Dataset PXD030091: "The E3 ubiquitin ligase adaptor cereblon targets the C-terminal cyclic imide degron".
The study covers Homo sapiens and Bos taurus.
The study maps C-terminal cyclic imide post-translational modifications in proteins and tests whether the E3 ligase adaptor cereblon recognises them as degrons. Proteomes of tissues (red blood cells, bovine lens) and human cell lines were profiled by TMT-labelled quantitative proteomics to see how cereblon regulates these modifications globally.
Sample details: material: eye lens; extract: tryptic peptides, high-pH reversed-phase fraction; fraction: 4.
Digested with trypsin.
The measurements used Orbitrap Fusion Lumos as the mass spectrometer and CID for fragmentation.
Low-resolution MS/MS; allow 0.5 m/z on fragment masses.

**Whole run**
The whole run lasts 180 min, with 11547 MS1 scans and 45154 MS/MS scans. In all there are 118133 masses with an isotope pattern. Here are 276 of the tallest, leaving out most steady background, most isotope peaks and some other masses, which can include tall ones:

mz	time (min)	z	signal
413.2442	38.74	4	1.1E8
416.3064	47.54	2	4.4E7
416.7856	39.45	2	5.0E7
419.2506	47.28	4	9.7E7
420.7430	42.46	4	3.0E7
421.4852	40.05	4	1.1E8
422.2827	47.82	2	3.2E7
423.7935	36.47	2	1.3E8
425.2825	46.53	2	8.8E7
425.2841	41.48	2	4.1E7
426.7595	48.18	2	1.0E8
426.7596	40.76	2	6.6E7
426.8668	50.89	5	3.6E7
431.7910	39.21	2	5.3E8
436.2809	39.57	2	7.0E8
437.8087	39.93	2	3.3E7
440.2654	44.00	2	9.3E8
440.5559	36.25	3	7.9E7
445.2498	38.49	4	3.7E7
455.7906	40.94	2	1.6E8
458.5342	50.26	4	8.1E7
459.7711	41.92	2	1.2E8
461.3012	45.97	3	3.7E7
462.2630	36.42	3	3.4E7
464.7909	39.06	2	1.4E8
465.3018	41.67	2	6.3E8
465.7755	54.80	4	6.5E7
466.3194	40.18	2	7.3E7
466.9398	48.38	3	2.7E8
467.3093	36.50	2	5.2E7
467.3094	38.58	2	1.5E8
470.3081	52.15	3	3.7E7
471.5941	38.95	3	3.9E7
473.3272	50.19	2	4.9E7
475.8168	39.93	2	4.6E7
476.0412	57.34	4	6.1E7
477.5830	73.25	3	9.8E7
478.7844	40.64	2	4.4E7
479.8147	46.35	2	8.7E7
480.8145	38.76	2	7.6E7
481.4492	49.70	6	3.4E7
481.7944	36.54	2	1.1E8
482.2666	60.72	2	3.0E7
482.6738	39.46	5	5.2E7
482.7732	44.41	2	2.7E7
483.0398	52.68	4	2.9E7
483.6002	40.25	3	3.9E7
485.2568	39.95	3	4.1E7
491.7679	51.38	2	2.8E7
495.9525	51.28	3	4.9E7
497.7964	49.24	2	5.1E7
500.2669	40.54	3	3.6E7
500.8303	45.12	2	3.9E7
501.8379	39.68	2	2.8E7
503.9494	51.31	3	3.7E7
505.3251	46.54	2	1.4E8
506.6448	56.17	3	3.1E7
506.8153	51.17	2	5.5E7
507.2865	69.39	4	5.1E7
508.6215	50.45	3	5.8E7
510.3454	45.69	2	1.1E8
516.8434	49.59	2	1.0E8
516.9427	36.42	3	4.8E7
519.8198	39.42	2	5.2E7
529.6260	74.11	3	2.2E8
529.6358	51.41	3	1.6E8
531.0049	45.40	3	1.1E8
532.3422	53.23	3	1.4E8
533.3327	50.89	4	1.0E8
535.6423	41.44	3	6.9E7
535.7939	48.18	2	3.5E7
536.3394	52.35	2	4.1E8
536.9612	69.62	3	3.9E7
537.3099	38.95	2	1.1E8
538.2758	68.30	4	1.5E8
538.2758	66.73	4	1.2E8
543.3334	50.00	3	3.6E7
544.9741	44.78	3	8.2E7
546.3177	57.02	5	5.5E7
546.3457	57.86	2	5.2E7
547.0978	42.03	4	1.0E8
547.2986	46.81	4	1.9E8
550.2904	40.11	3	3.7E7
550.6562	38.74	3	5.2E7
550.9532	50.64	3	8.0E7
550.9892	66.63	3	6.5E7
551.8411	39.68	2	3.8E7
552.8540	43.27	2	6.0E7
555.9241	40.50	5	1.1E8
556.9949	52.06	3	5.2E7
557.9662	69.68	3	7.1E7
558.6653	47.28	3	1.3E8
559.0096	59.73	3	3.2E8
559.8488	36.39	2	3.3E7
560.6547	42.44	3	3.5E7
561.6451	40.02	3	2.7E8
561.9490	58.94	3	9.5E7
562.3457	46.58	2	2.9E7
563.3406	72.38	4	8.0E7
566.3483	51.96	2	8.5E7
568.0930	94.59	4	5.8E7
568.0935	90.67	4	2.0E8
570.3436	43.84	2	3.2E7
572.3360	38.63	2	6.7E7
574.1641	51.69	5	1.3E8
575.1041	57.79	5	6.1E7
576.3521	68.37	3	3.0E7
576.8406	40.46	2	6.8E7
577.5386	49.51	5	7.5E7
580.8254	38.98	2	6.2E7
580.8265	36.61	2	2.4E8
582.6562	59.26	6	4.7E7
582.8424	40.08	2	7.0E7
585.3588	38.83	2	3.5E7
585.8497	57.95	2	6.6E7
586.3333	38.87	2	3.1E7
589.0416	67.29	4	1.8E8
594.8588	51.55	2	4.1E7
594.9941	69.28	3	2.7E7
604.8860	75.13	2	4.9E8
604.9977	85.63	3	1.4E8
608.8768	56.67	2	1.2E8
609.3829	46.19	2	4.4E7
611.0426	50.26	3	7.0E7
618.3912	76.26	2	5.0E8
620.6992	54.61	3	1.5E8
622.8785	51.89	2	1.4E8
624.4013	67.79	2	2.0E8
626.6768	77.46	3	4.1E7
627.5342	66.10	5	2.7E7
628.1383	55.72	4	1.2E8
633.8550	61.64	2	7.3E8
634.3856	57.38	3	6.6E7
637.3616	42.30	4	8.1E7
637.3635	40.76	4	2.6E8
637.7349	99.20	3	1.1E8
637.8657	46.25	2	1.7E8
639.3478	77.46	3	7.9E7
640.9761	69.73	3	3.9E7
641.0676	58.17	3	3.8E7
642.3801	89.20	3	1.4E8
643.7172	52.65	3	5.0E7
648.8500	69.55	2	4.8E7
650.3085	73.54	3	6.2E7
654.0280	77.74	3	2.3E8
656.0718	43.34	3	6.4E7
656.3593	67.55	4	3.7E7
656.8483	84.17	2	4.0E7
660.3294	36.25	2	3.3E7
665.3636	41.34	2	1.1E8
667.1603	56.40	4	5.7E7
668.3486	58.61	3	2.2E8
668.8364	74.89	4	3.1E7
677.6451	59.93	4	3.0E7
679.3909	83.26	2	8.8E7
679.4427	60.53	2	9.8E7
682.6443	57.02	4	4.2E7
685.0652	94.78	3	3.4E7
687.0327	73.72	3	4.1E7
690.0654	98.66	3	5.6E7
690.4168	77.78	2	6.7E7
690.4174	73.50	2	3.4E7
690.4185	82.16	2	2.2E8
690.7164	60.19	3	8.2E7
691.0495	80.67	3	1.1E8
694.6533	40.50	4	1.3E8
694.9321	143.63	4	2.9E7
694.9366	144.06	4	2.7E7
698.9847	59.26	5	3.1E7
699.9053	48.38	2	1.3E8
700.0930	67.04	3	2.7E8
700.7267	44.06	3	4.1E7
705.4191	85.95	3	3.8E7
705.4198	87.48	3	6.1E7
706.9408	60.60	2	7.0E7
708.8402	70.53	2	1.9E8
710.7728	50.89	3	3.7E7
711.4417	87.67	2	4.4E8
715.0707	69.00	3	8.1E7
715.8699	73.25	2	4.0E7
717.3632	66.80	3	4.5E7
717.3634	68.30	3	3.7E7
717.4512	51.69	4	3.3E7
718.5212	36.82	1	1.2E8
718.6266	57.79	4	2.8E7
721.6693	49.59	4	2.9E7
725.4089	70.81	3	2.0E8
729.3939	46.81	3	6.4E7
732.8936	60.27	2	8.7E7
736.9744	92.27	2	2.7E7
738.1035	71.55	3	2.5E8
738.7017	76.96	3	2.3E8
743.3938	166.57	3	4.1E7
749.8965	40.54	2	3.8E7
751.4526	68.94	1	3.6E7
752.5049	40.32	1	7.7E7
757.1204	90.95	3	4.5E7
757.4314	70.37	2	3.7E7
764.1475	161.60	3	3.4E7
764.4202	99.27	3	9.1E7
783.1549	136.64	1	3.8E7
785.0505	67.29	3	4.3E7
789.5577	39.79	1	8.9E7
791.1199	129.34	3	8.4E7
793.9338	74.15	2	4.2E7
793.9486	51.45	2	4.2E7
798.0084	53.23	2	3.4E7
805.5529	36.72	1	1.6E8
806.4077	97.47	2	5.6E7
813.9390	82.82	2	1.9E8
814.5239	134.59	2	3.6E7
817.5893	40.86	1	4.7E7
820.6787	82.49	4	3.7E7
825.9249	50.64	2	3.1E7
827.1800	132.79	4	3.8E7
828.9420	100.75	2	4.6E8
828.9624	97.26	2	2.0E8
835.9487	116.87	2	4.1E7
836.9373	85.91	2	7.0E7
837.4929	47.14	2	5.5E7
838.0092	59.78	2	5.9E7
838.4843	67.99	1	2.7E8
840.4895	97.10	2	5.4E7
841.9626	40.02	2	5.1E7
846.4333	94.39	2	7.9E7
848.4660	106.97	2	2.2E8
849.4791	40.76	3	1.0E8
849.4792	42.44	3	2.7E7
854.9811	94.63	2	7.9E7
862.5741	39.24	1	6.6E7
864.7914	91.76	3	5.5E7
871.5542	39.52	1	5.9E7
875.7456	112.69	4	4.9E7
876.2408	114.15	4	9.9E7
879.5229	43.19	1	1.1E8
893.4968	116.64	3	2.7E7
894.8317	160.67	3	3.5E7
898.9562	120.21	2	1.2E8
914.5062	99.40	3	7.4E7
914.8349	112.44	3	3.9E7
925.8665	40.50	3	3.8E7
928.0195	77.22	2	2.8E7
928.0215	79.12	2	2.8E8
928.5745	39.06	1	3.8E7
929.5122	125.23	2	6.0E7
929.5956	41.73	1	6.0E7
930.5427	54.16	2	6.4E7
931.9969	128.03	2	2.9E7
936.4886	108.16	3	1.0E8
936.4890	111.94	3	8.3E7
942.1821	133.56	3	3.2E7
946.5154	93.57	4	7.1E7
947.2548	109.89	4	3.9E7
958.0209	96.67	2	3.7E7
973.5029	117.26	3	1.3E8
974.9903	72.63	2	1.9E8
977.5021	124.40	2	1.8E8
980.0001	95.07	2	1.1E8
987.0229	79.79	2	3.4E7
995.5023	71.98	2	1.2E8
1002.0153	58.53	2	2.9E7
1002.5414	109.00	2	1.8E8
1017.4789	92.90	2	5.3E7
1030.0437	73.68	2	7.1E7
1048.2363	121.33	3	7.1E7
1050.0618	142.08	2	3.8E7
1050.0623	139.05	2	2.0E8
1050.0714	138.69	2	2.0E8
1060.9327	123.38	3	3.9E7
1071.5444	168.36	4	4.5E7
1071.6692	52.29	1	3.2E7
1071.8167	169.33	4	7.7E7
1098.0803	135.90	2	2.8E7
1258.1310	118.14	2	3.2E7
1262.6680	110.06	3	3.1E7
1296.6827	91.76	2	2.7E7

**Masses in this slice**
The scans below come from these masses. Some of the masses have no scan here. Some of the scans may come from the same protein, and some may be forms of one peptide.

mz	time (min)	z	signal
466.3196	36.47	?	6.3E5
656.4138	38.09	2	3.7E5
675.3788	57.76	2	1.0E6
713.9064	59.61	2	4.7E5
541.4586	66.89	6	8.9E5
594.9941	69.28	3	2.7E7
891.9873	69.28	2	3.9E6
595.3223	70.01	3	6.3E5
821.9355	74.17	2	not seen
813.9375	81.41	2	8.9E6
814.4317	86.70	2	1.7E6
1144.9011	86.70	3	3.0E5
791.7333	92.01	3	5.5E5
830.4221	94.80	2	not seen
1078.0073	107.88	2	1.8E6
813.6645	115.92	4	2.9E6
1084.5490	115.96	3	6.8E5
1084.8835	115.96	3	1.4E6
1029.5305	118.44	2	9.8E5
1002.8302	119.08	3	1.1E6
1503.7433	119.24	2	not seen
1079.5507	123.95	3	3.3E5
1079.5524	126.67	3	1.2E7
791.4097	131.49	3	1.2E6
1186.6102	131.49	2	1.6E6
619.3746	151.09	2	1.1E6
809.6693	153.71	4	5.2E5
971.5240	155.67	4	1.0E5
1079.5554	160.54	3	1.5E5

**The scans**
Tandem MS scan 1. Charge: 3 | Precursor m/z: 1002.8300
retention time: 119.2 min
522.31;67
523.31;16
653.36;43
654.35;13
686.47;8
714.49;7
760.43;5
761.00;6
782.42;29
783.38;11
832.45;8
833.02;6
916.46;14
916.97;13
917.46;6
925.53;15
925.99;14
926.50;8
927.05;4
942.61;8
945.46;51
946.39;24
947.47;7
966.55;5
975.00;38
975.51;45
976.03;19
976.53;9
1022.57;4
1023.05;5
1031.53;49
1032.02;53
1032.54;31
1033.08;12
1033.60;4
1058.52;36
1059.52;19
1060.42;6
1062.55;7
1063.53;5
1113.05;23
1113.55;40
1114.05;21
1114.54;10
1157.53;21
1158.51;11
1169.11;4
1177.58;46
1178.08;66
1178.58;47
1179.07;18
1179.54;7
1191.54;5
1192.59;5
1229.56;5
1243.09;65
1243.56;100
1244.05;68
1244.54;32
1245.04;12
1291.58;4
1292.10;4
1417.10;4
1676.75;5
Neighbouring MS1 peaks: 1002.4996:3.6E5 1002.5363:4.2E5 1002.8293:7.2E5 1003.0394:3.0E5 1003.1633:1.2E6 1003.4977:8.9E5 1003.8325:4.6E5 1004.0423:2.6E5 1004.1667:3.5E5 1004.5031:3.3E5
Peptide call: FHLTEVHSLNVLEGSWVLYEMPSYR, probability 90%
Source protein: Gamma-crystallin B (CRYGB, P02526)
Fragment matches: [(522.31, "y4"), (523.31, "y4 13C"), (653.36, "y5"), (654.35, "y5 13C"), (760.43, "b13++"), (782.42, "y6"), (783.38, "y6 13C"), (832.45, "b15++"), (916.46, "b16-H2O++"), (925.53, "b16++"), (945.46, "y7"), (946.39, "y7 13C"), (975.00, "b17++"), (1022.57, "b18-H2O++"), (1032.02, "b18++"), (1058.52, "y8"), (1059.52, "y8 13C"), (1113.55, "b19++"), (1157.53, "y9"), (1158.51, "y9 13C"), (1178.08, "b20++"), (1178.58, "b10"), (1243.56, "b21++"), (1291.58, "b22++")]

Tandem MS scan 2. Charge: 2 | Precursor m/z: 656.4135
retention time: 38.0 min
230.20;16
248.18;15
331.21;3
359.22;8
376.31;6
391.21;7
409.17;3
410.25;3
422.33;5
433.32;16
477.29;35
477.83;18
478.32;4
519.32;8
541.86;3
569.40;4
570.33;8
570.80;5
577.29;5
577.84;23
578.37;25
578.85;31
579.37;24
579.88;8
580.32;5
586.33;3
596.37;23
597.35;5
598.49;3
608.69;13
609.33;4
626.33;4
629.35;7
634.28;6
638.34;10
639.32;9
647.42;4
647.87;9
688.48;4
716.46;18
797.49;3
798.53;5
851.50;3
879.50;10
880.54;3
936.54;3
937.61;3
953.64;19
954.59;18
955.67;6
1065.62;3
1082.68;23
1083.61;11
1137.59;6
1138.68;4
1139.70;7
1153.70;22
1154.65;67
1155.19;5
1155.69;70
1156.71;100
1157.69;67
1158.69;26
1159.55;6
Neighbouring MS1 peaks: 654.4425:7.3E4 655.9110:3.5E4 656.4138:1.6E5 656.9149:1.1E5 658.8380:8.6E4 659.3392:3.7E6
Peptide call: unassigned

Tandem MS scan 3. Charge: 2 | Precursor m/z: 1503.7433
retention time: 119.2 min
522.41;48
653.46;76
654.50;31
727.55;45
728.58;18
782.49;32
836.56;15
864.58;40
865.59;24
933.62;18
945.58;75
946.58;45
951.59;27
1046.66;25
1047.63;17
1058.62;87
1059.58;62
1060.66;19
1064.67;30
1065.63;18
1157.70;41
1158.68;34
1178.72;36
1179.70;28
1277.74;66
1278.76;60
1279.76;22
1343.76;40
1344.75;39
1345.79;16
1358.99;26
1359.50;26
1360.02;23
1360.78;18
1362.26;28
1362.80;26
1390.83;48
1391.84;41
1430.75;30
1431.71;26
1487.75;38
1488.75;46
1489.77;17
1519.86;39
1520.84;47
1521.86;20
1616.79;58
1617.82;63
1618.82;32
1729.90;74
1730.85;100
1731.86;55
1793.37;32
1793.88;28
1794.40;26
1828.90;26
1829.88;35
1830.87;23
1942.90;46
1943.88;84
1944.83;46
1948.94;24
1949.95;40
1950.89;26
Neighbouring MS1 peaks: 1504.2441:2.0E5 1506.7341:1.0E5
Same neutral mass as scan 1, at another charge and at about the same time. Recurring here: that scan's b10, y4, y5, y6, y7, y8 and y9.
Peptide call: FHLTEVHSLNVLEGSWVLYEMPSYR, probability 99%
Source protein: Gamma-crystallin B (CRYGB, P02526)
Fragment matches: [(522.41, "y4"), (653.46, "y5"), (654.50, "y5 13C"), (727.55, "b6"), (728.58, "b6 13C"), (782.49, "y6"), (836.56, "a7"), (864.58, "b7"), (865.59, "b7 13C"), (933.62, "b8-H2O"), (945.58, "y7"), (946.58, "y7 13C"), (951.59, "b8"), (1046.66, "b9-H2O"), (1047.63, "b9-H2O 13C"), (1058.62, "y8"), (1059.58, "y8 13C"), (1064.67, "b9"), (1065.63, "b9 13C"), (1157.70, "y9"), (1158.68, "y9 13C"), (1178.72, "b10"), (1179.70, "b10 13C"), (1277.74, "b11"), (1278.76, "b11 13C"), (1343.76, "y10"), (1344.75, "y10 13C"), (1390.83, "b12"), (1391.84, "b12 13C"), (1430.75, "y11"), (1431.71, "y11 13C"), (1487.75, "y12"), (1519.86, "b13"), (1616.79, "y13"), (1617.82, "y13 13C"), (1729.90, "y14"), (1828.90, "y15"), (1829.88, "y15 13C"), (1942.90, "y16")]

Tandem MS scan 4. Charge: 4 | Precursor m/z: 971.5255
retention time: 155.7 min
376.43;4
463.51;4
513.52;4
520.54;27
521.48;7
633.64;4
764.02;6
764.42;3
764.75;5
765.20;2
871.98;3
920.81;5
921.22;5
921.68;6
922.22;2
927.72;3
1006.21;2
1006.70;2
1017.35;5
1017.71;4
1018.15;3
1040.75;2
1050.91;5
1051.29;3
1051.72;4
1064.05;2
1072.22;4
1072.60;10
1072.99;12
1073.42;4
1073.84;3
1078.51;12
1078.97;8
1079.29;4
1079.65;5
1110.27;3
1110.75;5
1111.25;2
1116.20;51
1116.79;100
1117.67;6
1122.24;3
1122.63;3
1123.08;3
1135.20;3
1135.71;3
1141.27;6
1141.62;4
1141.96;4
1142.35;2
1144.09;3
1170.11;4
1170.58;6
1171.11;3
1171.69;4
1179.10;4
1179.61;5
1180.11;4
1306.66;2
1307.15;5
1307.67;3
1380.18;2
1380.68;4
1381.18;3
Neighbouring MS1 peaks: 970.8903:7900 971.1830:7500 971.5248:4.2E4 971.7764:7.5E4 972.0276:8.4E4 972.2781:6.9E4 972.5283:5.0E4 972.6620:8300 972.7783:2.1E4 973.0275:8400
Peptide call: (+229.16)-LGIPMSVLMGANIANEVADEK(+229.16)FC(+57.02)ETTIGSK(+229.16), probability 90%
Source protein: Glycerol-3-phosphate dehydrogenase [NAD(+)], cytoplasmic (GPD1, Q5EA88)
Fragment matches: [(513.52, "b3"), (520.54, "y3"), (521.48, "y3 13C"), (1040.75, "b8"), (1179.10, "y17++")]

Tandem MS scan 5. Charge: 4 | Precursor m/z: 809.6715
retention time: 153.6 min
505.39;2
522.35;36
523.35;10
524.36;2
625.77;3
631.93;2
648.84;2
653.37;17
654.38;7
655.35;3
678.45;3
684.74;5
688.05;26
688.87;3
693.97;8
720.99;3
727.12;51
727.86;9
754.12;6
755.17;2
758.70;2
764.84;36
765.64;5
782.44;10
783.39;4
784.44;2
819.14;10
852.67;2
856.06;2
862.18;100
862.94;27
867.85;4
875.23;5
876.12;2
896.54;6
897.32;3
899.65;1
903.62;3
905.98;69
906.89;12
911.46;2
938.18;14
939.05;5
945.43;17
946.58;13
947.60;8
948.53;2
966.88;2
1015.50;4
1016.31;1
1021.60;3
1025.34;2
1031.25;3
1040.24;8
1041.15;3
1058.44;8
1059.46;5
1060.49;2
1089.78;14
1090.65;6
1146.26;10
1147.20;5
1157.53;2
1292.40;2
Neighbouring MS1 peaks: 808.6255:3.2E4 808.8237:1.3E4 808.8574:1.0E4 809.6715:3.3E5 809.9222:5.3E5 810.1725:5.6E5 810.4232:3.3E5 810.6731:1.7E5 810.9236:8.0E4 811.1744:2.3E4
Against scan 3, the neutral mass is about 229.18 Da heavier. Shared peaks include that scan's y4, y5, y6, y7, y8 and y9.
Peptide call: (+229.16)-FHLTEVHSLNVLEGSWVLYEMPSYR, probability 90%
Source protein: Gamma-crystallin B (CRYGB, P02526)
Fragment matches: [(522.35, "y4"), (523.35, "y4 13C"), (653.37, "y5"), (654.38, "y5 13C"), (693.97, "b16+++"), (727.12, "b17+++"), (754.12, "b11++"), (764.84, "b18+++"), (782.44, "y6"), (783.39, "y6 13C"), (819.14, "b19+++"), (862.18, "b20+++"), (875.23, "b13++"), (903.62, "b14++"), (938.18, "b15-H2O++ or b22+++"), (945.43, "y7"), (946.58, "y7 13C"), (1040.24, "b16++"), (1058.44, "y8"), (1059.46, "y8 13C"), (1089.78, "b17++"), (1146.26, "b18++"), (1157.53, "y9"), (1292.40, "b20++")]

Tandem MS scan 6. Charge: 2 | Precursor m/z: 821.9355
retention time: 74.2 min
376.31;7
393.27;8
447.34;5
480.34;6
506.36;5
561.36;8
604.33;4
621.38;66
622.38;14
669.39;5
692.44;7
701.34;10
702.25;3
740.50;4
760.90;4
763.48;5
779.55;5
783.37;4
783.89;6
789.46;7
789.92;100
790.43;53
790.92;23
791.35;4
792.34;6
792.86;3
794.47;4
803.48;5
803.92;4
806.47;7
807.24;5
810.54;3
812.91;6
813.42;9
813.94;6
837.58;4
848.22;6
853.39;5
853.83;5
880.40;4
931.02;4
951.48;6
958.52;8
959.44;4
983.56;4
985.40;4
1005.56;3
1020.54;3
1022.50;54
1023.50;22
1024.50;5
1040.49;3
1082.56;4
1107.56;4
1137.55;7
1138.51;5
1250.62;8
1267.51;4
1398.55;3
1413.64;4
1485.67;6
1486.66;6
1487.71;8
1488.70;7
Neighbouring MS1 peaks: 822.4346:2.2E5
Peptide call: (+229.16)-YLDW(+15.99)GAMNAK(+229.16), probability 75%; else (+229.16)-YLDWGAM(+15.99)NAK(+229.16), probability 25%
Localization is not certain.
Source protein: Gamma-crystallin B (CRYGB, P02526) (or a close relative)
Fragment matches for the first candidate: [(376.31, "y1"), (393.27, "b1"), (447.34, "y2"), (506.36, "b2"), (561.36, "y3"), (621.38, "b3"), (622.38, "b3 13C"), (692.44, "y4"), (763.48, "y5"), (803.48, "y6-NH3"), (812.91, "p-H2O++"), (880.40, "b5"), (951.48, "b6"), (1005.56, "y7-NH3"), (1022.50, "y7"), (1023.50, "y7 13C"), (1082.56, "b7"), (1137.55, "y8"), (1138.51, "y8 13C"), (1250.62, "y9"), (1267.51, "b9")]

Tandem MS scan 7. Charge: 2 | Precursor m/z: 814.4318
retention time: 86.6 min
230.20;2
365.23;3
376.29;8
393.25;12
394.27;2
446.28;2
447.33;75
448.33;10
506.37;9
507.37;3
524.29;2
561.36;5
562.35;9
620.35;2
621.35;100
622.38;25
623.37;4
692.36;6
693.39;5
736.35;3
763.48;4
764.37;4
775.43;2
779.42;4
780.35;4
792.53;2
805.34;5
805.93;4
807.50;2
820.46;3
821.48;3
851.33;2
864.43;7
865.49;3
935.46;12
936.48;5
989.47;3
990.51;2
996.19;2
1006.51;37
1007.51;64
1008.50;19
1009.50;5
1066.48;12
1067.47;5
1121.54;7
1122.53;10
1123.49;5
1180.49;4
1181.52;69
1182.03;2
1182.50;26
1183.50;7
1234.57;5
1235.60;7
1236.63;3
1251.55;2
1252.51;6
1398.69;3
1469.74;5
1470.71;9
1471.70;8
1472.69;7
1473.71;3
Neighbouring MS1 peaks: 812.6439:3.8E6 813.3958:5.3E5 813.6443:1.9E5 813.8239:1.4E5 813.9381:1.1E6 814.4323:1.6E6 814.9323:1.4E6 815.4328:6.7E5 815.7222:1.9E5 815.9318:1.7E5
Peptide call: (+229.16)-YLDWGAMN(+0.98)AK(+229.16), probability 99%
Source protein: Gamma-crystallin B (CRYGB, P02526) (or a close relative)
Fragment matches: [(365.23, "a1"), (376.29, "y1"), (393.25, "b1"), (394.27, "b1 13C"), (447.33, "y2"), (448.33, "y2 13C"), (506.37, "b2"), (507.37, "b2 13C"), (562.35, "y3"), (621.35, "b3"), (622.38, "b3 13C"), (693.39, "y4"), (779.42, "a4"), (807.50, "b4"), (864.43, "b5"), (865.49, "b5 13C"), (935.46, "b6"), (936.48, "b6 13C"), (989.47, "y7-H2O"), (1007.51, "y7"), (1008.50, "y7 13C"), (1066.48, "b7"), (1067.47, "b7 13C"), (1122.53, "y8"), (1123.49, "y8 13C"), (1181.52, "b8"), (1234.57, "b9-H2O"), (1252.51, "b9")]

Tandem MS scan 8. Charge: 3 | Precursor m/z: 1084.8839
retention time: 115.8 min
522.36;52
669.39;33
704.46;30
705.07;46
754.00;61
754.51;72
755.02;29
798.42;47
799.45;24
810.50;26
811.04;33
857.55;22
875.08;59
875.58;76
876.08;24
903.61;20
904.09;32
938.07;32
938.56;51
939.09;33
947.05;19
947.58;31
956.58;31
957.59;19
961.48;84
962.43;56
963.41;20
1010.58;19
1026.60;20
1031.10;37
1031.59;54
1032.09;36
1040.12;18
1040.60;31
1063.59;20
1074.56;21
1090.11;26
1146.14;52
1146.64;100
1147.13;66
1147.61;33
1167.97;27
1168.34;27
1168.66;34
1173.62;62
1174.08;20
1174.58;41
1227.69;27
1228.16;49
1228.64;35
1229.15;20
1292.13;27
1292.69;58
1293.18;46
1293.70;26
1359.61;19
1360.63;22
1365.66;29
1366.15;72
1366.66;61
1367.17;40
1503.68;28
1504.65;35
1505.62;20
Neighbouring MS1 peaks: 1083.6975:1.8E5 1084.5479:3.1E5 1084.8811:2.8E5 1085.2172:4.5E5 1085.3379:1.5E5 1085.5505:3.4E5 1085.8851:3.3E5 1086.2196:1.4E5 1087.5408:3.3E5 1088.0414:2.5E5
Peptide call: (+229.16)-FHLTEVHSLNVLEGSWVLYEM(+15.99)PSYR at M+1, probability 65%; else (+229.16)-FHLTEVHSLN(+0.98)VLEGSWVLYEM(+15.99)PSYR, probability 20%
The extra dalton could be deamidation or an isotope peak.
Source protein: Gamma-crystallin B (CRYGB, P02526)
Fragment matches for the first candidate: [(522.36, "y4"), (669.39, "y5"), (704.46, "b10++"), (754.00, "b11++"), (798.42, "y6"), (799.45, "y6 13C"), (810.50, "b12++"), (857.55, "b5"), (875.08, "b13++"), (903.61, "b14++"), (947.05, "b15++"), (956.58, "b6"), (957.59, "b6 13C"), (961.48, "y7"), (962.43, "y7 13C"), (1026.60, "b24+++"), (1040.12, "b16++"), (1074.56, "y8"), (1146.14, "b18++"), (1173.62, "y9"), (1227.69, "b19++"), (1292.13, "b20++"), (1359.61, "y10"), (1366.15, "b21++"), (1503.68, "y12")]

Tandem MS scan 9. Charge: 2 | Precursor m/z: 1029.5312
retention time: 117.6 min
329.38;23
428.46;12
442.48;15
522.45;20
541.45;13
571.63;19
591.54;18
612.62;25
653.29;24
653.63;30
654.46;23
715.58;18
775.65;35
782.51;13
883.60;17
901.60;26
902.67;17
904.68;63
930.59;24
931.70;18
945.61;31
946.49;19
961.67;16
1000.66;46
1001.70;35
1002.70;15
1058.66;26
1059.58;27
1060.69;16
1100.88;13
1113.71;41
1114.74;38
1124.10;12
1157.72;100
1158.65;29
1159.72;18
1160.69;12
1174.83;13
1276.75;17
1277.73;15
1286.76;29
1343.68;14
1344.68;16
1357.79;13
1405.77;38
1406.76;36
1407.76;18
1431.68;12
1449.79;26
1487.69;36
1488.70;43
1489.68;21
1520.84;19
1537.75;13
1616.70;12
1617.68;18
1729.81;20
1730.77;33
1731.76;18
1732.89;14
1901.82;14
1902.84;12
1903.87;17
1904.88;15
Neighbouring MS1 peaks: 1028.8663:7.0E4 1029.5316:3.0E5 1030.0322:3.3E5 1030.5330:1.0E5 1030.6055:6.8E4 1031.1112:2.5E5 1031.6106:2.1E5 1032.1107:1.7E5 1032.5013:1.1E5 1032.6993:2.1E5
Peptide call: (+229.16)-VLEGSWVIYEMPSYR, probability 50%; else (+229.16)-VLEGSWVLYEMPSYR, probability 50%
The sequence fits with Ile and with Leu.
Source protein: Gamma-crystallin B (CRYGB, P02526) (or a close relative)
Fragment matches for the first candidate: [(329.38, "b1"), (442.48, "b2"), (522.45, "y4"), (571.63, "b3"), (653.63, "y5"), (715.58, "b5"), (782.51, "y6"), (883.60, "b6-H2O"), (901.60, "b6"), (902.67, "b6 13C"), (945.61, "y7"), (946.49, "y7 13C"), (1000.66, "b7"), (1001.70, "b7 13C"), (1058.66, "y8"), (1113.71, "b8"), (1157.72, "y9"), (1158.65, "y9 13C"), (1276.75, "b9"), (1277.73, "b9 13C"), (1343.68, "y10"), (1405.77, "b10"), (1406.76, "b10 13C"), (1487.69, "y12"), (1616.70, "y13"), (1729.81, "y14")]

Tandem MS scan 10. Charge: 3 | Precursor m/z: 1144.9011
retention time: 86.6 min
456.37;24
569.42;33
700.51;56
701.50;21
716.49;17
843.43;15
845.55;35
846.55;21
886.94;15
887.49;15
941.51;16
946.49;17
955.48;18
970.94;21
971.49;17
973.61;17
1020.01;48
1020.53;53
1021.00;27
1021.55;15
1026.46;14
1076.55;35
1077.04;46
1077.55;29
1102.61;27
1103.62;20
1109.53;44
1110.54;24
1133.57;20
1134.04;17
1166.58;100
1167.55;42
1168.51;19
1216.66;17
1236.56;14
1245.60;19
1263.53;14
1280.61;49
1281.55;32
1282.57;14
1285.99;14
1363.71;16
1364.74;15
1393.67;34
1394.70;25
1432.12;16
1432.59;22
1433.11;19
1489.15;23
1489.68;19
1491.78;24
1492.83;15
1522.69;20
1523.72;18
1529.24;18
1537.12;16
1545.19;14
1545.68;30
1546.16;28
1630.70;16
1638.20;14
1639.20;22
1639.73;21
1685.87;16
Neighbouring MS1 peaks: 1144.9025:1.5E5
Peptide call: (+229.16)-LITGASDSELRVWDIAYLQEIEDPEEPD, probability 70%
Source protein: WD repeat-containing protein 3 (WDR3, Q9UNX4, Homo sapiens), if the peptide is right
Fragment matches: [(456.37, "b2"), (886.94, "b14++"), (887.49, "b7"), (946.49, "a8"), (1216.66, "b10"), (1245.60, "b20++"), (1489.15, "y26++"), (1545.68, "y27++")]

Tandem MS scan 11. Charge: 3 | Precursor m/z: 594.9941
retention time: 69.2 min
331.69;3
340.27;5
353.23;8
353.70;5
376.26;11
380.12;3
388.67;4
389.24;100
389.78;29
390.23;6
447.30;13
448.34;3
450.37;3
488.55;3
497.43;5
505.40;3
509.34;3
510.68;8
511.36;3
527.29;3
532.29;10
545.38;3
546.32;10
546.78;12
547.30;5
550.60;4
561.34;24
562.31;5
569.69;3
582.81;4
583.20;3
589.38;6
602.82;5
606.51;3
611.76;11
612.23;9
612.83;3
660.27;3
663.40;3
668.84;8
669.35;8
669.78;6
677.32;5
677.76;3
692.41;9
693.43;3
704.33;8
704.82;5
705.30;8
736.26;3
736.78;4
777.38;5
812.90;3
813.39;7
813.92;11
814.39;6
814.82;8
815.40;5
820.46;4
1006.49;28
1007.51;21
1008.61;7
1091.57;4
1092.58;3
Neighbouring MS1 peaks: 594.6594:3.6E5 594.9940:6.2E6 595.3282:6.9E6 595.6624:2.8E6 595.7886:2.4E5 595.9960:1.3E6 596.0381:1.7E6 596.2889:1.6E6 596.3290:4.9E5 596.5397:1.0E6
Peptide call: (+229.16)-RYLDWGAMNAK(+229.16), probability 99%
Source protein: Gamma-crystallin B (CRYGB, P02526) (or a close relative)
Fragment matches: [(376.26, "y1"), (389.24, "b4++"), (447.30, "y2"), (448.34, "y2 13C"), (510.68, "b6++"), (532.29, "b2-NH3"), (546.78, "b7++"), (561.34, "y3"), (562.31, "y3 13C"), (611.76, "b8++"), (668.84, "b9++"), (692.41, "y4"), (693.43, "y4 13C"), (704.33, "b10++"), (777.38, "b4"), (820.46, "y6"), (1006.49, "y7"), (1007.51, "y7 13C"), (1091.57, "b7"), (1092.58, "b7 13C")]

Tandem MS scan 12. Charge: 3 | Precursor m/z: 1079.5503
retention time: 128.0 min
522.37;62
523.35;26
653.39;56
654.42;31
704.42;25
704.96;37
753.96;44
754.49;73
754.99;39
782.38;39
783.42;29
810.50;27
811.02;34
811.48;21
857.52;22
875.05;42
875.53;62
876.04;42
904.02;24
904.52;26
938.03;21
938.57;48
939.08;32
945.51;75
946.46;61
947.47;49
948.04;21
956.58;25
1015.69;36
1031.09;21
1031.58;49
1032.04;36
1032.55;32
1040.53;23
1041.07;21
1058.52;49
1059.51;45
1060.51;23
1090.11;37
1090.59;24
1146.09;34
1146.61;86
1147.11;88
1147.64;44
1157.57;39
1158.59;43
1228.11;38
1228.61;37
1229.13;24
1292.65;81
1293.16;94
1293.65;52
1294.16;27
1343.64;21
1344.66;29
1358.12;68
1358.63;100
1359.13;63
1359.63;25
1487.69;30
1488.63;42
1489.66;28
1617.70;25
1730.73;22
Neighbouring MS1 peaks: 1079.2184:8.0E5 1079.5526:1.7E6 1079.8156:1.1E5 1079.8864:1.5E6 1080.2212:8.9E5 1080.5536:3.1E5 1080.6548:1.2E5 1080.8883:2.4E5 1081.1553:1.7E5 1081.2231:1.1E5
Peptide call: (+229.16)-FHLTEVHSLN(+0.98)VLEGSWVLYEMPSYR, probability 35%
Source protein: Gamma-crystallin B (CRYGB, P02526), if the peptide is right
Fragment matches: [(522.37, "y4"), (523.35, "y4 13C"), (653.39, "y5"), (654.42, "y5 13C"), (704.96, "b10++"), (754.49, "b11++"), (782.38, "y6"), (811.02, "b12++"), (857.52, "b5"), (875.53, "b13++"), (904.02, "b14++"), (945.51, "y7"), (956.58, "b6"), (1040.53, "y8-H2O or b16++"), (1058.52, "y8"), (1090.11, "b17++"), (1147.11, "b18++"), (1157.57, "y9"), (1228.11, "b19++"), (1293.16, "b20++"), (1343.64, "y10"), (1358.63, "b21++"), (1487.69, "y12")]

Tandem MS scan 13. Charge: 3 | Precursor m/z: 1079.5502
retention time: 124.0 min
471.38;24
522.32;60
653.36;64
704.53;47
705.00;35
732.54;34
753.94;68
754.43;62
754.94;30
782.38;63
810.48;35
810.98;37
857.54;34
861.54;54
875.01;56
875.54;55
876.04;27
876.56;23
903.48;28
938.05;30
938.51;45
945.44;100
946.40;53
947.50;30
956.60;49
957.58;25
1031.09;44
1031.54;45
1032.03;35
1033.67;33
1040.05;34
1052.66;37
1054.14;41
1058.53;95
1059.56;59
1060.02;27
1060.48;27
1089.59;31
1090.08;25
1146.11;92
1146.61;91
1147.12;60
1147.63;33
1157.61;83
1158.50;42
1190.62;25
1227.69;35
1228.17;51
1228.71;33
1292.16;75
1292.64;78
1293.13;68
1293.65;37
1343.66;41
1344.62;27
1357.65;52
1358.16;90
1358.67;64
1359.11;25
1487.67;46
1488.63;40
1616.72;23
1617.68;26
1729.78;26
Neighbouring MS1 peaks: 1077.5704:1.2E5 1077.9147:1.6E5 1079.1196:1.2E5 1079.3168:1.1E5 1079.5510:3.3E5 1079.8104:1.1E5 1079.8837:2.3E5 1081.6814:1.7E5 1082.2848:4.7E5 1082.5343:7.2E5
Peptide call: (+229.16)-FHLTEVHSLNVLEGSWVLYEMPSYR at M+1, probability 80%; else (+229.16)-FHLTEVHSLN(+0.98)VLEGSWVLYEMPSYR, probability 10%
The extra dalton could be deamidation or an isotope peak.
Source protein: Gamma-crystallin B (CRYGB, P02526)
Fragment matches for the first candidate: [(522.32, "y4"), (653.36, "y5"), (704.53, "b10++"), (753.94, "b11++"), (782.38, "y6"), (810.48, "b12++"), (857.54, "b5"), (875.01, "b13++"), (903.48, "b14++"), (938.05, "b15-H2O++ or b22+++"), (945.44, "y7"), (946.40, "y7 13C"), (956.60, "b6"), (957.58, "b6 13C"), (1040.05, "b16++"), (1058.53, "y8"), (1059.56, "y8 13C"), (1089.59, "b17++"), (1146.11, "b18++"), (1157.61, "y9"), (1158.50, "y9 13C"), (1227.69, "b19++"), (1292.64, "b20++"), (1343.66, "y10"), (1344.62, "y10 13C"), (1358.16, "b21++"), (1487.67, "y12"), (1488.63, "y12 13C"), (1616.72, "y13"), (1617.68, "y13 13C"), (1729.78, "y14")]

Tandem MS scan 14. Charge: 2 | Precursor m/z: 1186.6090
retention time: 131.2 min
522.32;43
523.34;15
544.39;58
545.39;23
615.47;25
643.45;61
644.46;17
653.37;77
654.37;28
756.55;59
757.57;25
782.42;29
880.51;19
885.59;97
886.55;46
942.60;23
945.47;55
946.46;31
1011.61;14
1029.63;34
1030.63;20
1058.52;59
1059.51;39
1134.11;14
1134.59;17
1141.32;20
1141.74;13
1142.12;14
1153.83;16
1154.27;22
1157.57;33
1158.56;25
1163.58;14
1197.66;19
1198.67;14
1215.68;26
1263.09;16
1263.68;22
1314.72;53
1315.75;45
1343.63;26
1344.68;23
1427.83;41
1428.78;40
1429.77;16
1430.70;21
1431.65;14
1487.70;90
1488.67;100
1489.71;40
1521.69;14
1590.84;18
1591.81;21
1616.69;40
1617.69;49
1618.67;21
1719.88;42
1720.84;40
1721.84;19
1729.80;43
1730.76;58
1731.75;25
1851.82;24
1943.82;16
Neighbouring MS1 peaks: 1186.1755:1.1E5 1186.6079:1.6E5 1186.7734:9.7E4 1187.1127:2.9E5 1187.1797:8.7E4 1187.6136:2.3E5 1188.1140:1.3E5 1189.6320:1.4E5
Compared with scan 1, this peptide measures about 634.26 Da lighter. Recurring here: scan 1's y4, y5, y6, y7, y8 and y9. Shifted by that mass: that scan's b10 to 544.39 (b3 here).
Peptide call: (+229.16)-SLNVLEGSWVLYEMPSYR, probability 99%
Source protein: Gamma-crystallin B (CRYGB, P02526)
Fragment matches: [(522.32, "y4"), (523.34, "y4 13C"), (544.39, "b3"), (545.39, "b3 13C"), (615.47, "a4"), (643.45, "b4"), (644.46, "b4 13C"), (653.37, "y5"), (654.37, "y5 13C"), (756.55, "b5"), (757.57, "b5 13C"), (782.42, "y6"), (885.59, "b6"), (886.55, "b6 13C"), (942.60, "b7"), (945.47, "y7"), (946.46, "y7 13C"), (1011.61, "b8-H2O"), (1029.63, "b8"), (1030.63, "b8 13C"), (1058.52, "y8"), (1059.51, "y8 13C"), (1157.57, "y9"), (1158.56, "y9 13C"), (1197.66, "b9-H2O"), (1215.68, "b9"), (1314.72, "b10"), (1315.75, "b10 13C"), (1343.63, "y10"), (1344.68, "y10 13C"), (1427.83, "b11"), (1428.78, "b11 13C"), (1430.70, "y11"), (1431.65, "y11 13C"), (1487.70, "y12"), (1488.67, "y12 13C"), (1590.84, "b12"), (1591.81, "b12 13C"), (1616.69, "y13"), (1617.69, "y13 13C"), (1719.88, "b13"), (1720.84, "b13 13C"), (1729.80, "y14")]

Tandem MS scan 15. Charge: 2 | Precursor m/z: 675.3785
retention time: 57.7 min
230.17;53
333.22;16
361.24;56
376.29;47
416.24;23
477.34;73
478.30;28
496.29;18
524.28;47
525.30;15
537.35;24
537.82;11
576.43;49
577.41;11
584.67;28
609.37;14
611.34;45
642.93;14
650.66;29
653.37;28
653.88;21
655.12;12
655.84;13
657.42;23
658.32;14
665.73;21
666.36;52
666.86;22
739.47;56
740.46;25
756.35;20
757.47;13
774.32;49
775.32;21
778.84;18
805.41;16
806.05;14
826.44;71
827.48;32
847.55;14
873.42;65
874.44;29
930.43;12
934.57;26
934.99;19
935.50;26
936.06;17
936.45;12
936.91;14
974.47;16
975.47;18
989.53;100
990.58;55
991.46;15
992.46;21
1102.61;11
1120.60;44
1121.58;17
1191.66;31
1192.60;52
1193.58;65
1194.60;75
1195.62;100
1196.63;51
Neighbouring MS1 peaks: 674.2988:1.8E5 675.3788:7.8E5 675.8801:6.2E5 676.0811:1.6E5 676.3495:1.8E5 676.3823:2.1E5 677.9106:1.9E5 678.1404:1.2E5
Peptide call: (+229.16)-MYSYVTK(+229.16), probability 99%
Source protein: S-formylglutathione hydrolase (ESD, Q08E20)
Fragment matches: [(333.22, "a1"), (361.24, "b1"), (376.29, "y1"), (477.34, "y2"), (478.30, "y2 13C"), (496.29, "a2"), (524.28, "b2"), (525.30, "b2 13C"), (576.43, "y3"), (577.41, "y3 13C"), (611.34, "b3"), (666.36, "p-H2O++"), (739.47, "y4"), (740.46, "y4 13C"), (756.35, "b4-H2O"), (757.47, "b4-H2O 13C"), (774.32, "b4"), (775.32, "b4 13C"), (826.44, "y5"), (827.48, "y5 13C"), (873.42, "b5"), (874.44, "b5 13C"), (974.47, "b6"), (989.53, "y6"), (990.58, "y6 13C")]

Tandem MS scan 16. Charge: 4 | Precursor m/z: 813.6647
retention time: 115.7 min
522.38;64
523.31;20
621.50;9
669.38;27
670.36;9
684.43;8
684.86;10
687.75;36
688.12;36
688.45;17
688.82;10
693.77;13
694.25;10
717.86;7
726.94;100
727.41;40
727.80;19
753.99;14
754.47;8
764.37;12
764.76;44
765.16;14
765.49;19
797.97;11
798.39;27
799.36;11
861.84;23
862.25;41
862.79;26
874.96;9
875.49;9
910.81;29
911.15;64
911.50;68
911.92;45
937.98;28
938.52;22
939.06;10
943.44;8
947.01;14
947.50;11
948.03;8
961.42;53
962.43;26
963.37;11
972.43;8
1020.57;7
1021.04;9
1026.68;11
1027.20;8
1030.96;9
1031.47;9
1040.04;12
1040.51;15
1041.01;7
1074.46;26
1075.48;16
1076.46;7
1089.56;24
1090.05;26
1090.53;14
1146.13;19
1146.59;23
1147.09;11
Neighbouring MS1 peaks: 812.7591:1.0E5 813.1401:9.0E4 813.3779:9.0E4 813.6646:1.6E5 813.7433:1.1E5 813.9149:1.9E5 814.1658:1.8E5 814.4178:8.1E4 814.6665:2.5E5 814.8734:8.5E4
Relative to scan 5, this peptide measures about 15.97 Da heavier. Recurring here: scan 5's b11++, b13++, b16++, b17++, b17+++, b18++, b18+++ and y4. Moved by the same mass: scan 5's y5 to 669.38, y6 to 798.39, y7 to 961.42, y8 to 1074.46.
Peptide call: (+229.16)-FHLTEVHSLNVLEGSWVLYEM(+15.99)PSYR, probability 99%
Source protein: Gamma-crystallin B (CRYGB, P02526)
Fragment matches: [(522.38, "y4"), (523.31, "y4 13C"), (669.38, "y5"), (670.36, "y5 13C"), (726.94, "b17+++"), (753.99, "b11++"), (764.76, "b18+++"), (798.39, "y6"), (799.36, "y6 13C"), (874.96, "b13++"), (911.15, "b21+++"), (943.44, "y7-H2O"), (947.01, "b15++"), (961.42, "y7"), (962.43, "y7 13C"), (972.43, "b23+++"), (1040.04, "b16++"), (1074.46, "y8"), (1075.48, "y8 13C"), (1089.56, "b17++"), (1146.13, "b18++")]

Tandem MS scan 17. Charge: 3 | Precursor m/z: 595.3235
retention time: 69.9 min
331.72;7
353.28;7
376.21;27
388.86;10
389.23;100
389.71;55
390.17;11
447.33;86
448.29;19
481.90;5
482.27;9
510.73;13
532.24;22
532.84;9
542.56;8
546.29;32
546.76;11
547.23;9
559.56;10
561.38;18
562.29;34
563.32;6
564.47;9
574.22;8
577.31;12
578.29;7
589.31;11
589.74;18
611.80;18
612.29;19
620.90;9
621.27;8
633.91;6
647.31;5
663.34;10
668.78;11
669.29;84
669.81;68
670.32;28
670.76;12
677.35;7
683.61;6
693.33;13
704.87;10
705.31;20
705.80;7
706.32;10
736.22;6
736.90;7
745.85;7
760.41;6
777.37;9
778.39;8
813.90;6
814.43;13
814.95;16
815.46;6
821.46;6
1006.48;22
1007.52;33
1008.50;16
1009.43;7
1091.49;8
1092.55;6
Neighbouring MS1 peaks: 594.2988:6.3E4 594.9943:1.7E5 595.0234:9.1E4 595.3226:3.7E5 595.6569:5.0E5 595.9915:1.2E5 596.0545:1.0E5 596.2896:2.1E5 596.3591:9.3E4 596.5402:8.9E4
Compared with scan 11, this peptide measures about 0.99 Da heavier. The peaks in common include that scan's b4, b4++, b6++, b7, b7++, b9++, y1 and y2.
Peptide call: (+229.16)-RYLDWGAMN(+0.98)AK(+229.16), probability 98%
Source protein: Gamma-crystallin B (CRYGB, P02526) (or a close relative)
Fragment matches: [(331.72, "b3++"), (376.21, "y1"), (389.23, "b4++"), (447.33, "y2"), (448.29, "y2 13C"), (482.27, "b5++"), (510.73, "b6++"), (532.24, "b2-NH3"), (546.29, "b7++"), (562.29, "y3"), (563.32, "y3 13C"), (589.31, "p-H2O+++"), (612.29, "b8++"), (669.29, "b9++"), (693.33, "y4"), (705.31, "b10++"), (760.41, "b4-NH3"), (777.37, "b4"), (821.46, "y6"), (1007.52, "y7"), (1008.50, "y7 13C"), (1091.49, "b7"), (1092.55, "b7 13C")]

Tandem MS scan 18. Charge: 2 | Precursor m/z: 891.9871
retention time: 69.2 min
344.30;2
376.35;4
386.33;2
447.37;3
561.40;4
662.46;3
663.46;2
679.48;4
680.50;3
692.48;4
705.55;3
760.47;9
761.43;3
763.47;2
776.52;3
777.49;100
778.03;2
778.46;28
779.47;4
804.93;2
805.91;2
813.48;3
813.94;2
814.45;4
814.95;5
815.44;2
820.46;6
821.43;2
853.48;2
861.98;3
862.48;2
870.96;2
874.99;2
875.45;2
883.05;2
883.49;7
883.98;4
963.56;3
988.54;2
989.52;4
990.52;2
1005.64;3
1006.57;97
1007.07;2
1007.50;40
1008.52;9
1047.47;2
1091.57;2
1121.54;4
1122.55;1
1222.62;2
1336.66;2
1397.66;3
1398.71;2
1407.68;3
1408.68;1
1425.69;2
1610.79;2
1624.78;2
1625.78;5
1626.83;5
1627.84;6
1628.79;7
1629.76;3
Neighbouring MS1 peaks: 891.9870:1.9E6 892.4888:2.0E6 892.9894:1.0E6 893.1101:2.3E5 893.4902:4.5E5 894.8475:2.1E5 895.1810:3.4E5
The same neutral mass as scan 11, at another charge and at about the same time. The peaks in common include that scan's b4, y1, y2, y3, y4, y6 and y7.
Peptide call: (+229.16)-RYLDWGAMNAK(+229.16), probability 99%
Source protein: Gamma-crystallin B (CRYGB, P02526) (or a close relative)
Fragment matches: [(376.35, "y1"), (386.33, "b1"), (447.37, "y2"), (561.40, "y3"), (662.46, "b3"), (692.48, "y4"), (760.47, "b4-NH3"), (761.43, "b4-NH3 13C"), (763.47, "y5"), (777.49, "b4"), (820.46, "y6"), (821.43, "y6 13C"), (963.56, "b5"), (989.52, "y7-NH3"), (990.52, "y7-NH3 13C"), (1006.57, "y7"), (1121.54, "y8"), (1122.55, "y8 13C"), (1222.62, "b8"), (1336.66, "b9"), (1397.66, "y10"), (1398.71, "y10 13C"), (1407.68, "b10"), (1408.68, "b10 13C")]

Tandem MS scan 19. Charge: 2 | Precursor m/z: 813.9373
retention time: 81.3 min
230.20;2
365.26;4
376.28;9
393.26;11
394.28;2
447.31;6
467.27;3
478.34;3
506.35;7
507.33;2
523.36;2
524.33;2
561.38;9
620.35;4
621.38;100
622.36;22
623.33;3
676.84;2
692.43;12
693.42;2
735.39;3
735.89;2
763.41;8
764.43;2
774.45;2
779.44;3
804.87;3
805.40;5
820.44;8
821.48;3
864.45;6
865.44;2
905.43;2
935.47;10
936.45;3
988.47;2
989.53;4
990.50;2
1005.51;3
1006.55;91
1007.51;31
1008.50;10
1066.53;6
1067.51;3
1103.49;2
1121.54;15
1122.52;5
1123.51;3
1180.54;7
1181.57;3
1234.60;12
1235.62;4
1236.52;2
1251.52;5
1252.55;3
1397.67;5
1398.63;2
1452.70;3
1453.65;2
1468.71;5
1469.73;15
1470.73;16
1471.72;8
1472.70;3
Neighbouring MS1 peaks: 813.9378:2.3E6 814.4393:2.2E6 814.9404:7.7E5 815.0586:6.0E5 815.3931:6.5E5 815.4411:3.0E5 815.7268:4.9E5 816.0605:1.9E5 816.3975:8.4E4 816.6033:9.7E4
Relative to scan 7, this peptide measures about 0.99 Da lighter. Shared peaks include that scan's b1, b2, b3, b5, b6, b7, y1 and y2.
Peptide call: (+229.16)-YLDWGAMNAK(+229.16), probability 99%
Source protein: Gamma-crystallin B (CRYGB, P02526) (or a close relative)
Fragment matches: [(365.26, "a1"), (376.28, "y1"), (393.26, "b1"), (394.28, "b1 13C"), (447.31, "y2"), (478.34, "a2"), (506.35, "b2"), (507.33, "b2 13C"), (561.38, "y3"), (621.38, "b3"), (622.36, "b3 13C"), (692.43, "y4"), (693.42, "y4 13C"), (763.41, "y5"), (764.43, "y5 13C"), (779.44, "a4"), (804.87, "p-H2O++"), (820.44, "y6"), (821.48, "y6 13C"), (864.45, "b5"), (865.44, "b5 13C"), (935.47, "b6"), (936.45, "b6 13C"), (989.53, "y7-NH3"), (990.50, "y7-NH3 13C"), (1006.55, "y7"), (1007.51, "y7 13C"), (1066.53, "b7"), (1067.51, "b7 13C"), (1121.54, "y8"), (1122.52, "y8 13C"), (1180.54, "b8"), (1181.57, "b8 13C"), (1234.60, "y9"), (1235.62, "y9 13C"), (1251.52, "b9"), (1252.55, "b9 13C")]

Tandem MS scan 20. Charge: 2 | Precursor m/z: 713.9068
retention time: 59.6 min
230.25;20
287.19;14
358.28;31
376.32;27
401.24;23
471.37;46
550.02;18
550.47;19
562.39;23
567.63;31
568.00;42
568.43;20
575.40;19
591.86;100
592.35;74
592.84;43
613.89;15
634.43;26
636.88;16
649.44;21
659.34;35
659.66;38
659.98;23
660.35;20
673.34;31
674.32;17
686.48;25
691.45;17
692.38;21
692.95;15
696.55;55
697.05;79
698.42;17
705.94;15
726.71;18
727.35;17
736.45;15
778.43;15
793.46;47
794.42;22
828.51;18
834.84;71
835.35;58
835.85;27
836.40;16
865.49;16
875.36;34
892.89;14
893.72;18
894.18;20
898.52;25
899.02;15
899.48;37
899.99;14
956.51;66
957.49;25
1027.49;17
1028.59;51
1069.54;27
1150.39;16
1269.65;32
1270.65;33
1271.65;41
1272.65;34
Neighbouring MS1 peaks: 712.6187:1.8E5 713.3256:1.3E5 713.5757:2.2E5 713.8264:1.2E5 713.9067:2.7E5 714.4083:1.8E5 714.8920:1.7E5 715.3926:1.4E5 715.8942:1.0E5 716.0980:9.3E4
Peptide call: (+229.16)-GAIYGSSWK(+229.16), probability 99%
Source protein: Caprin-2 (CAPRIN2, Q6IMN6, Homo sapiens)
Fragment matches: [(287.19, "b1"), (358.28, "b2"), (376.32, "y1"), (471.37, "b3"), (562.39, "y2"), (634.43, "b4"), (649.44, "y3"), (691.45, "b5"), (736.45, "y4"), (778.43, "b6"), (793.46, "y5"), (794.42, "y5 13C"), (865.49, "b7"), (956.51, "y6"), (957.49, "y6 13C"), (1069.54, "y7")]

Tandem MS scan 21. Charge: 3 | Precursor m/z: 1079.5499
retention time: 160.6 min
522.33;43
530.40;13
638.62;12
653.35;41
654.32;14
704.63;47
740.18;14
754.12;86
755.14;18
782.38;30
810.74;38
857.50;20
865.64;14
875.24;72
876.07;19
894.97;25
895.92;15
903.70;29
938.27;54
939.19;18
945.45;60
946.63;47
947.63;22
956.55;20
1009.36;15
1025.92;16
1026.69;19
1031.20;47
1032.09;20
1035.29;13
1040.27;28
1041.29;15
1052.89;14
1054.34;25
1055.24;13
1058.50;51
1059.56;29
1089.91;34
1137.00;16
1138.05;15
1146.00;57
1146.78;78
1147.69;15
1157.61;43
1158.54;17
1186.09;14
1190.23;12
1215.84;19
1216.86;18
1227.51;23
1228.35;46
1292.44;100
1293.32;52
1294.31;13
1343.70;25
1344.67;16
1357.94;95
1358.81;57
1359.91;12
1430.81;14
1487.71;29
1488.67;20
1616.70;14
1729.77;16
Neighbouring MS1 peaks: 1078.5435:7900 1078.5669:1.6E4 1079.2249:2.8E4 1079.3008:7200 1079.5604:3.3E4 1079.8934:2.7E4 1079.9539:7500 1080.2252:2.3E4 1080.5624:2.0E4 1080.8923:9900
Against scan 5, this peptide measures about 0.97 Da heavier. The peaks in common include that scan's b17++, y4, y5, y6, y7, y8 and y9.
Peptide call: (+229.16)-FHLTEVHSLN(+0.98)VLEGSWVLYEMPSYR, probability 55%; else (+229.16)-FHLTEVHSLNVLEGSWVLYEMPSYR at M+1, probability 35%
Source protein: Gamma-crystallin B (CRYGB, P02526)
Fragment matches for the first candidate: [(522.33, "y4"), (653.35, "y5"), (654.32, "y5 13C"), (782.38, "y6"), (810.74, "b12++"), (857.50, "b5"), (865.64, "y14++"), (894.97, "b14-H2O++"), (938.27, "b22+++"), (945.45, "y7"), (946.63, "y7 13C"), (956.55, "b6"), (1058.50, "y8"), (1059.56, "y8 13C"), (1089.91, "b17++"), (1146.78, "b18++"), (1157.61, "y9"), (1158.54, "y9 13C"), (1228.35, "b19++"), (1343.70, "y10"), (1344.67, "y10 13C"), (1430.81, "y24++ or y11"), (1487.71, "y12"), (1488.67, "y12 13C"), (1616.70, "y13"), (1729.77, "y14")]

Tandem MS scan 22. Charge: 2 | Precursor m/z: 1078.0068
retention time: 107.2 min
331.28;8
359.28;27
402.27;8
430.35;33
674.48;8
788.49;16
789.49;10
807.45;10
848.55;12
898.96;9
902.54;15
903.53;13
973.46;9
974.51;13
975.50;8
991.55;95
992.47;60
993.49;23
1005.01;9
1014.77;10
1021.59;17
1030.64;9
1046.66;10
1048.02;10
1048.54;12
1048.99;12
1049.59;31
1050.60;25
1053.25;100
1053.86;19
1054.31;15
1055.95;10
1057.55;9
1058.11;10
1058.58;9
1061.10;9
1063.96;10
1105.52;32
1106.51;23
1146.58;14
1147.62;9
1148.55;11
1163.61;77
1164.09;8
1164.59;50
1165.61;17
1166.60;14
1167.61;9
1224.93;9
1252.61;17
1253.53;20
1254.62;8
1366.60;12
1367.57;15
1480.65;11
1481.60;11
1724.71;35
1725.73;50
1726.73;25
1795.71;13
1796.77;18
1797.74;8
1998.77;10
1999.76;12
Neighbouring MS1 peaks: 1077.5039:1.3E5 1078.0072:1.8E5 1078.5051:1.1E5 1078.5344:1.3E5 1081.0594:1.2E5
Peptide call: (+229.16)-RSDAM(+15.99)AGGGGSSDSSGRAAGR, probability 40%
Source protein: Telomeric repeat-binding factor 2 (TERF2, A0AAA9SI19), if the peptide is right
Fragment matches: [(674.48, "y7"), (788.49, "b5-H2O"), (973.46, "b8-H2O"), (974.51, "b8-NH3"), (975.50, "b8-NH3 13C"), (991.55, "b8"), (992.47, "b8 13C"), (1030.64, "b9-H2O"), (1048.54, "b9"), (1105.52, "b10"), (1106.51, "b10 13C"), (1146.58, "y13-H2O"), (1147.62, "y13-H2O 13C"), (1164.59, "y13"), (1165.61, "y13 13C"), (1481.60, "b14")]

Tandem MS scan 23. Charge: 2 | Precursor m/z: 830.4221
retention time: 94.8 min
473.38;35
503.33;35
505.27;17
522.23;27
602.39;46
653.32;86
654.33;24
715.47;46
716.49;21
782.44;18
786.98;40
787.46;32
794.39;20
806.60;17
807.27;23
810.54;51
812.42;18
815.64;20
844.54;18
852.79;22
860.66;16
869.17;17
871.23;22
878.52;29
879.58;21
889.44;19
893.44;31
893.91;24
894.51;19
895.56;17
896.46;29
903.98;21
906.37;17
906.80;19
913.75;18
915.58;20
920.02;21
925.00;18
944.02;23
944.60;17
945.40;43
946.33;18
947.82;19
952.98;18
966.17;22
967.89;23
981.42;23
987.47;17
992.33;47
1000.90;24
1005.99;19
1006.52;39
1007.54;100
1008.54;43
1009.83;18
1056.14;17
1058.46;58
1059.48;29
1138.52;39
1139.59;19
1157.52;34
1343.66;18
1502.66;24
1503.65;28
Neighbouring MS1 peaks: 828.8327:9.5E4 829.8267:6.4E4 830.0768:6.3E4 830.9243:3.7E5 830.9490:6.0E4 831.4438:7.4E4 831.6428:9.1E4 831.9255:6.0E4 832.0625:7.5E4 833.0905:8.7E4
Against scan 14, the neutral mass is about 712.37 Da lighter. Recurring here: that scan's y4, y5, y6, y7, y8, y9 and y10. Moved by the same mass: scan 14's b9 to 503.33 (b2 here), b10 to 602.39 (b3 here), b11 to 715.47 (b4 here), b12 to 878.52 (b5 here), b13 to 1007.54 (b6 here).
Peptide call: (+229.16)-SWVLYEMPSYR, probability 90%; else (+229.16)-SWVIYEMPSYR, probability 5%
The sequence fits with Ile and with Leu.
Source protein: Gamma-crystallin B (CRYGB, P02526) (or a close relative)
Fragment matches for the first candidate: [(473.38, "y7++"), (503.33, "b2"), (505.27, "y4-NH3"), (522.23, "y4"), (602.39, "b3"), (653.32, "y5"), (654.33, "y5 13C"), (715.47, "b4"), (716.49, "b4 13C"), (782.44, "y6"), (878.52, "b5"), (879.58, "b5 13C"), (945.40, "y7"), (946.33, "y7 13C"), (1007.54, "b6"), (1008.54, "b6 13C"), (1058.46, "y8"), (1059.48, "y8 13C"), (1138.52, "b7"), (1157.52, "y9"), (1343.66, "y10")]

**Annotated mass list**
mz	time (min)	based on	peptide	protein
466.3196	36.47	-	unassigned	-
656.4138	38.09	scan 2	unassigned	-
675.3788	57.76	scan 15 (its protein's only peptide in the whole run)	(+229.16)-MYSYVTK(+229.16)	ESD (rests on one peptide)
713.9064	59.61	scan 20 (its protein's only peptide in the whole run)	(+229.16)-GAIYGSSWK(+229.16)	CAPRIN2 (rests on one peptide)
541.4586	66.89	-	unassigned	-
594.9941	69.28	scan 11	(+229.16)-RYLDWGAMNAK(+229.16)	CRYGB (or a close relative)
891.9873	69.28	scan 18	(+229.16)-RYLDWGAMNAK(+229.16)	CRYGB (or a close relative)
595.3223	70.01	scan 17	(+229.16)-RYLDWGAMN(+0.98)AK(+229.16)	CRYGB (or a close relative)
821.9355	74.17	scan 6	(+229.16)-YLDW(+15.99)GAMNAK(+229.16) (site uncertain)	CRYGB (or a close relative)
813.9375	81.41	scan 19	(+229.16)-YLDWGAMNAK(+229.16)	CRYGB (or a close relative)
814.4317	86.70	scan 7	(+229.16)-YLDWGAMN(+0.98)AK(+229.16)	CRYGB (or a close relative)
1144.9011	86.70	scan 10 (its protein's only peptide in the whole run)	(+229.16)-LITGASDSELRVWDIAYLQEIEDPEEPD (uncertain)	WDR3, if the peptide is right (rests on one peptide)
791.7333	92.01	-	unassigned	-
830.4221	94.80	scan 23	(+229.16)-SWVLYEMPSYR	CRYGB (or a close relative)
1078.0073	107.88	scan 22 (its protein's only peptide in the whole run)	(+229.16)-RSDAM(+15.99)AGGGGSSDSSGRAAGR (only a guess)	TERF2, if the peptide is right (rests on one peptide)
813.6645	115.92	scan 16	(+229.16)-FHLTEVHSLNVLEGSWVLYEM(+15.99)PSYR	CRYGB
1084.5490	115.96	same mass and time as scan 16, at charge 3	(+229.16)-FHLTEVHSLNVLEGSWVLYEM(+15.99)PSYR	CRYGB
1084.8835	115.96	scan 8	(+229.16)-FHLTEVHSLNVLEGSWVLYEM(+15.99)PSYR at M+1 (uncertain)	CRYGB
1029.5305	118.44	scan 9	(+229.16)-VLEGSWVIYEMPSYR (I or L uncertain)	CRYGB (or a close relative)
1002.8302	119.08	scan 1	FHLTEVHSLNVLEGSWVLYEMPSYR	CRYGB
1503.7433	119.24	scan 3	FHLTEVHSLNVLEGSWVLYEMPSYR	CRYGB
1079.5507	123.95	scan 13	(+229.16)-FHLTEVHSLNVLEGSWVLYEMPSYR at M+1 (uncertain)	CRYGB
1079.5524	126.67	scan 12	(+229.16)-FHLTEVHSLN(+0.98)VLEGSWVLYEMPSYR (only a guess)	CRYGB, if the peptide is right
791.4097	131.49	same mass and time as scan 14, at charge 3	(+229.16)-SLNVLEGSWVLYEMPSYR	CRYGB
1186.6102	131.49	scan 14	(+229.16)-SLNVLEGSWVLYEMPSYR	CRYGB
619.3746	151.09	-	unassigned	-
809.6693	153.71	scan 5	(+229.16)-FHLTEVHSLNVLEGSWVLYEMPSYR	CRYGB
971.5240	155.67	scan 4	(+229.16)-LGIPMSVLMGANIANEVADEK(+229.16)FC(+57.02)ETTIGSK(+229.16)	GPD1
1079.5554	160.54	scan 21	(+229.16)-FHLTEVHSLN(+0.98)VLEGSWVLYEMPSYR (modification uncertain)	CRYGB

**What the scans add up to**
- Scans 1, 3, 5, 6, 7, 8, 9, 11, 13, 14, 16, 17, 18, 19, 21 and 23: 6 peptides of Gamma-crystallin B (CRYGB, P02526). These scans cover residues 117-141 and 154-164 of its 175 residues. 4 of the peptides could also come from a close relative. Scan 12 may belong here too.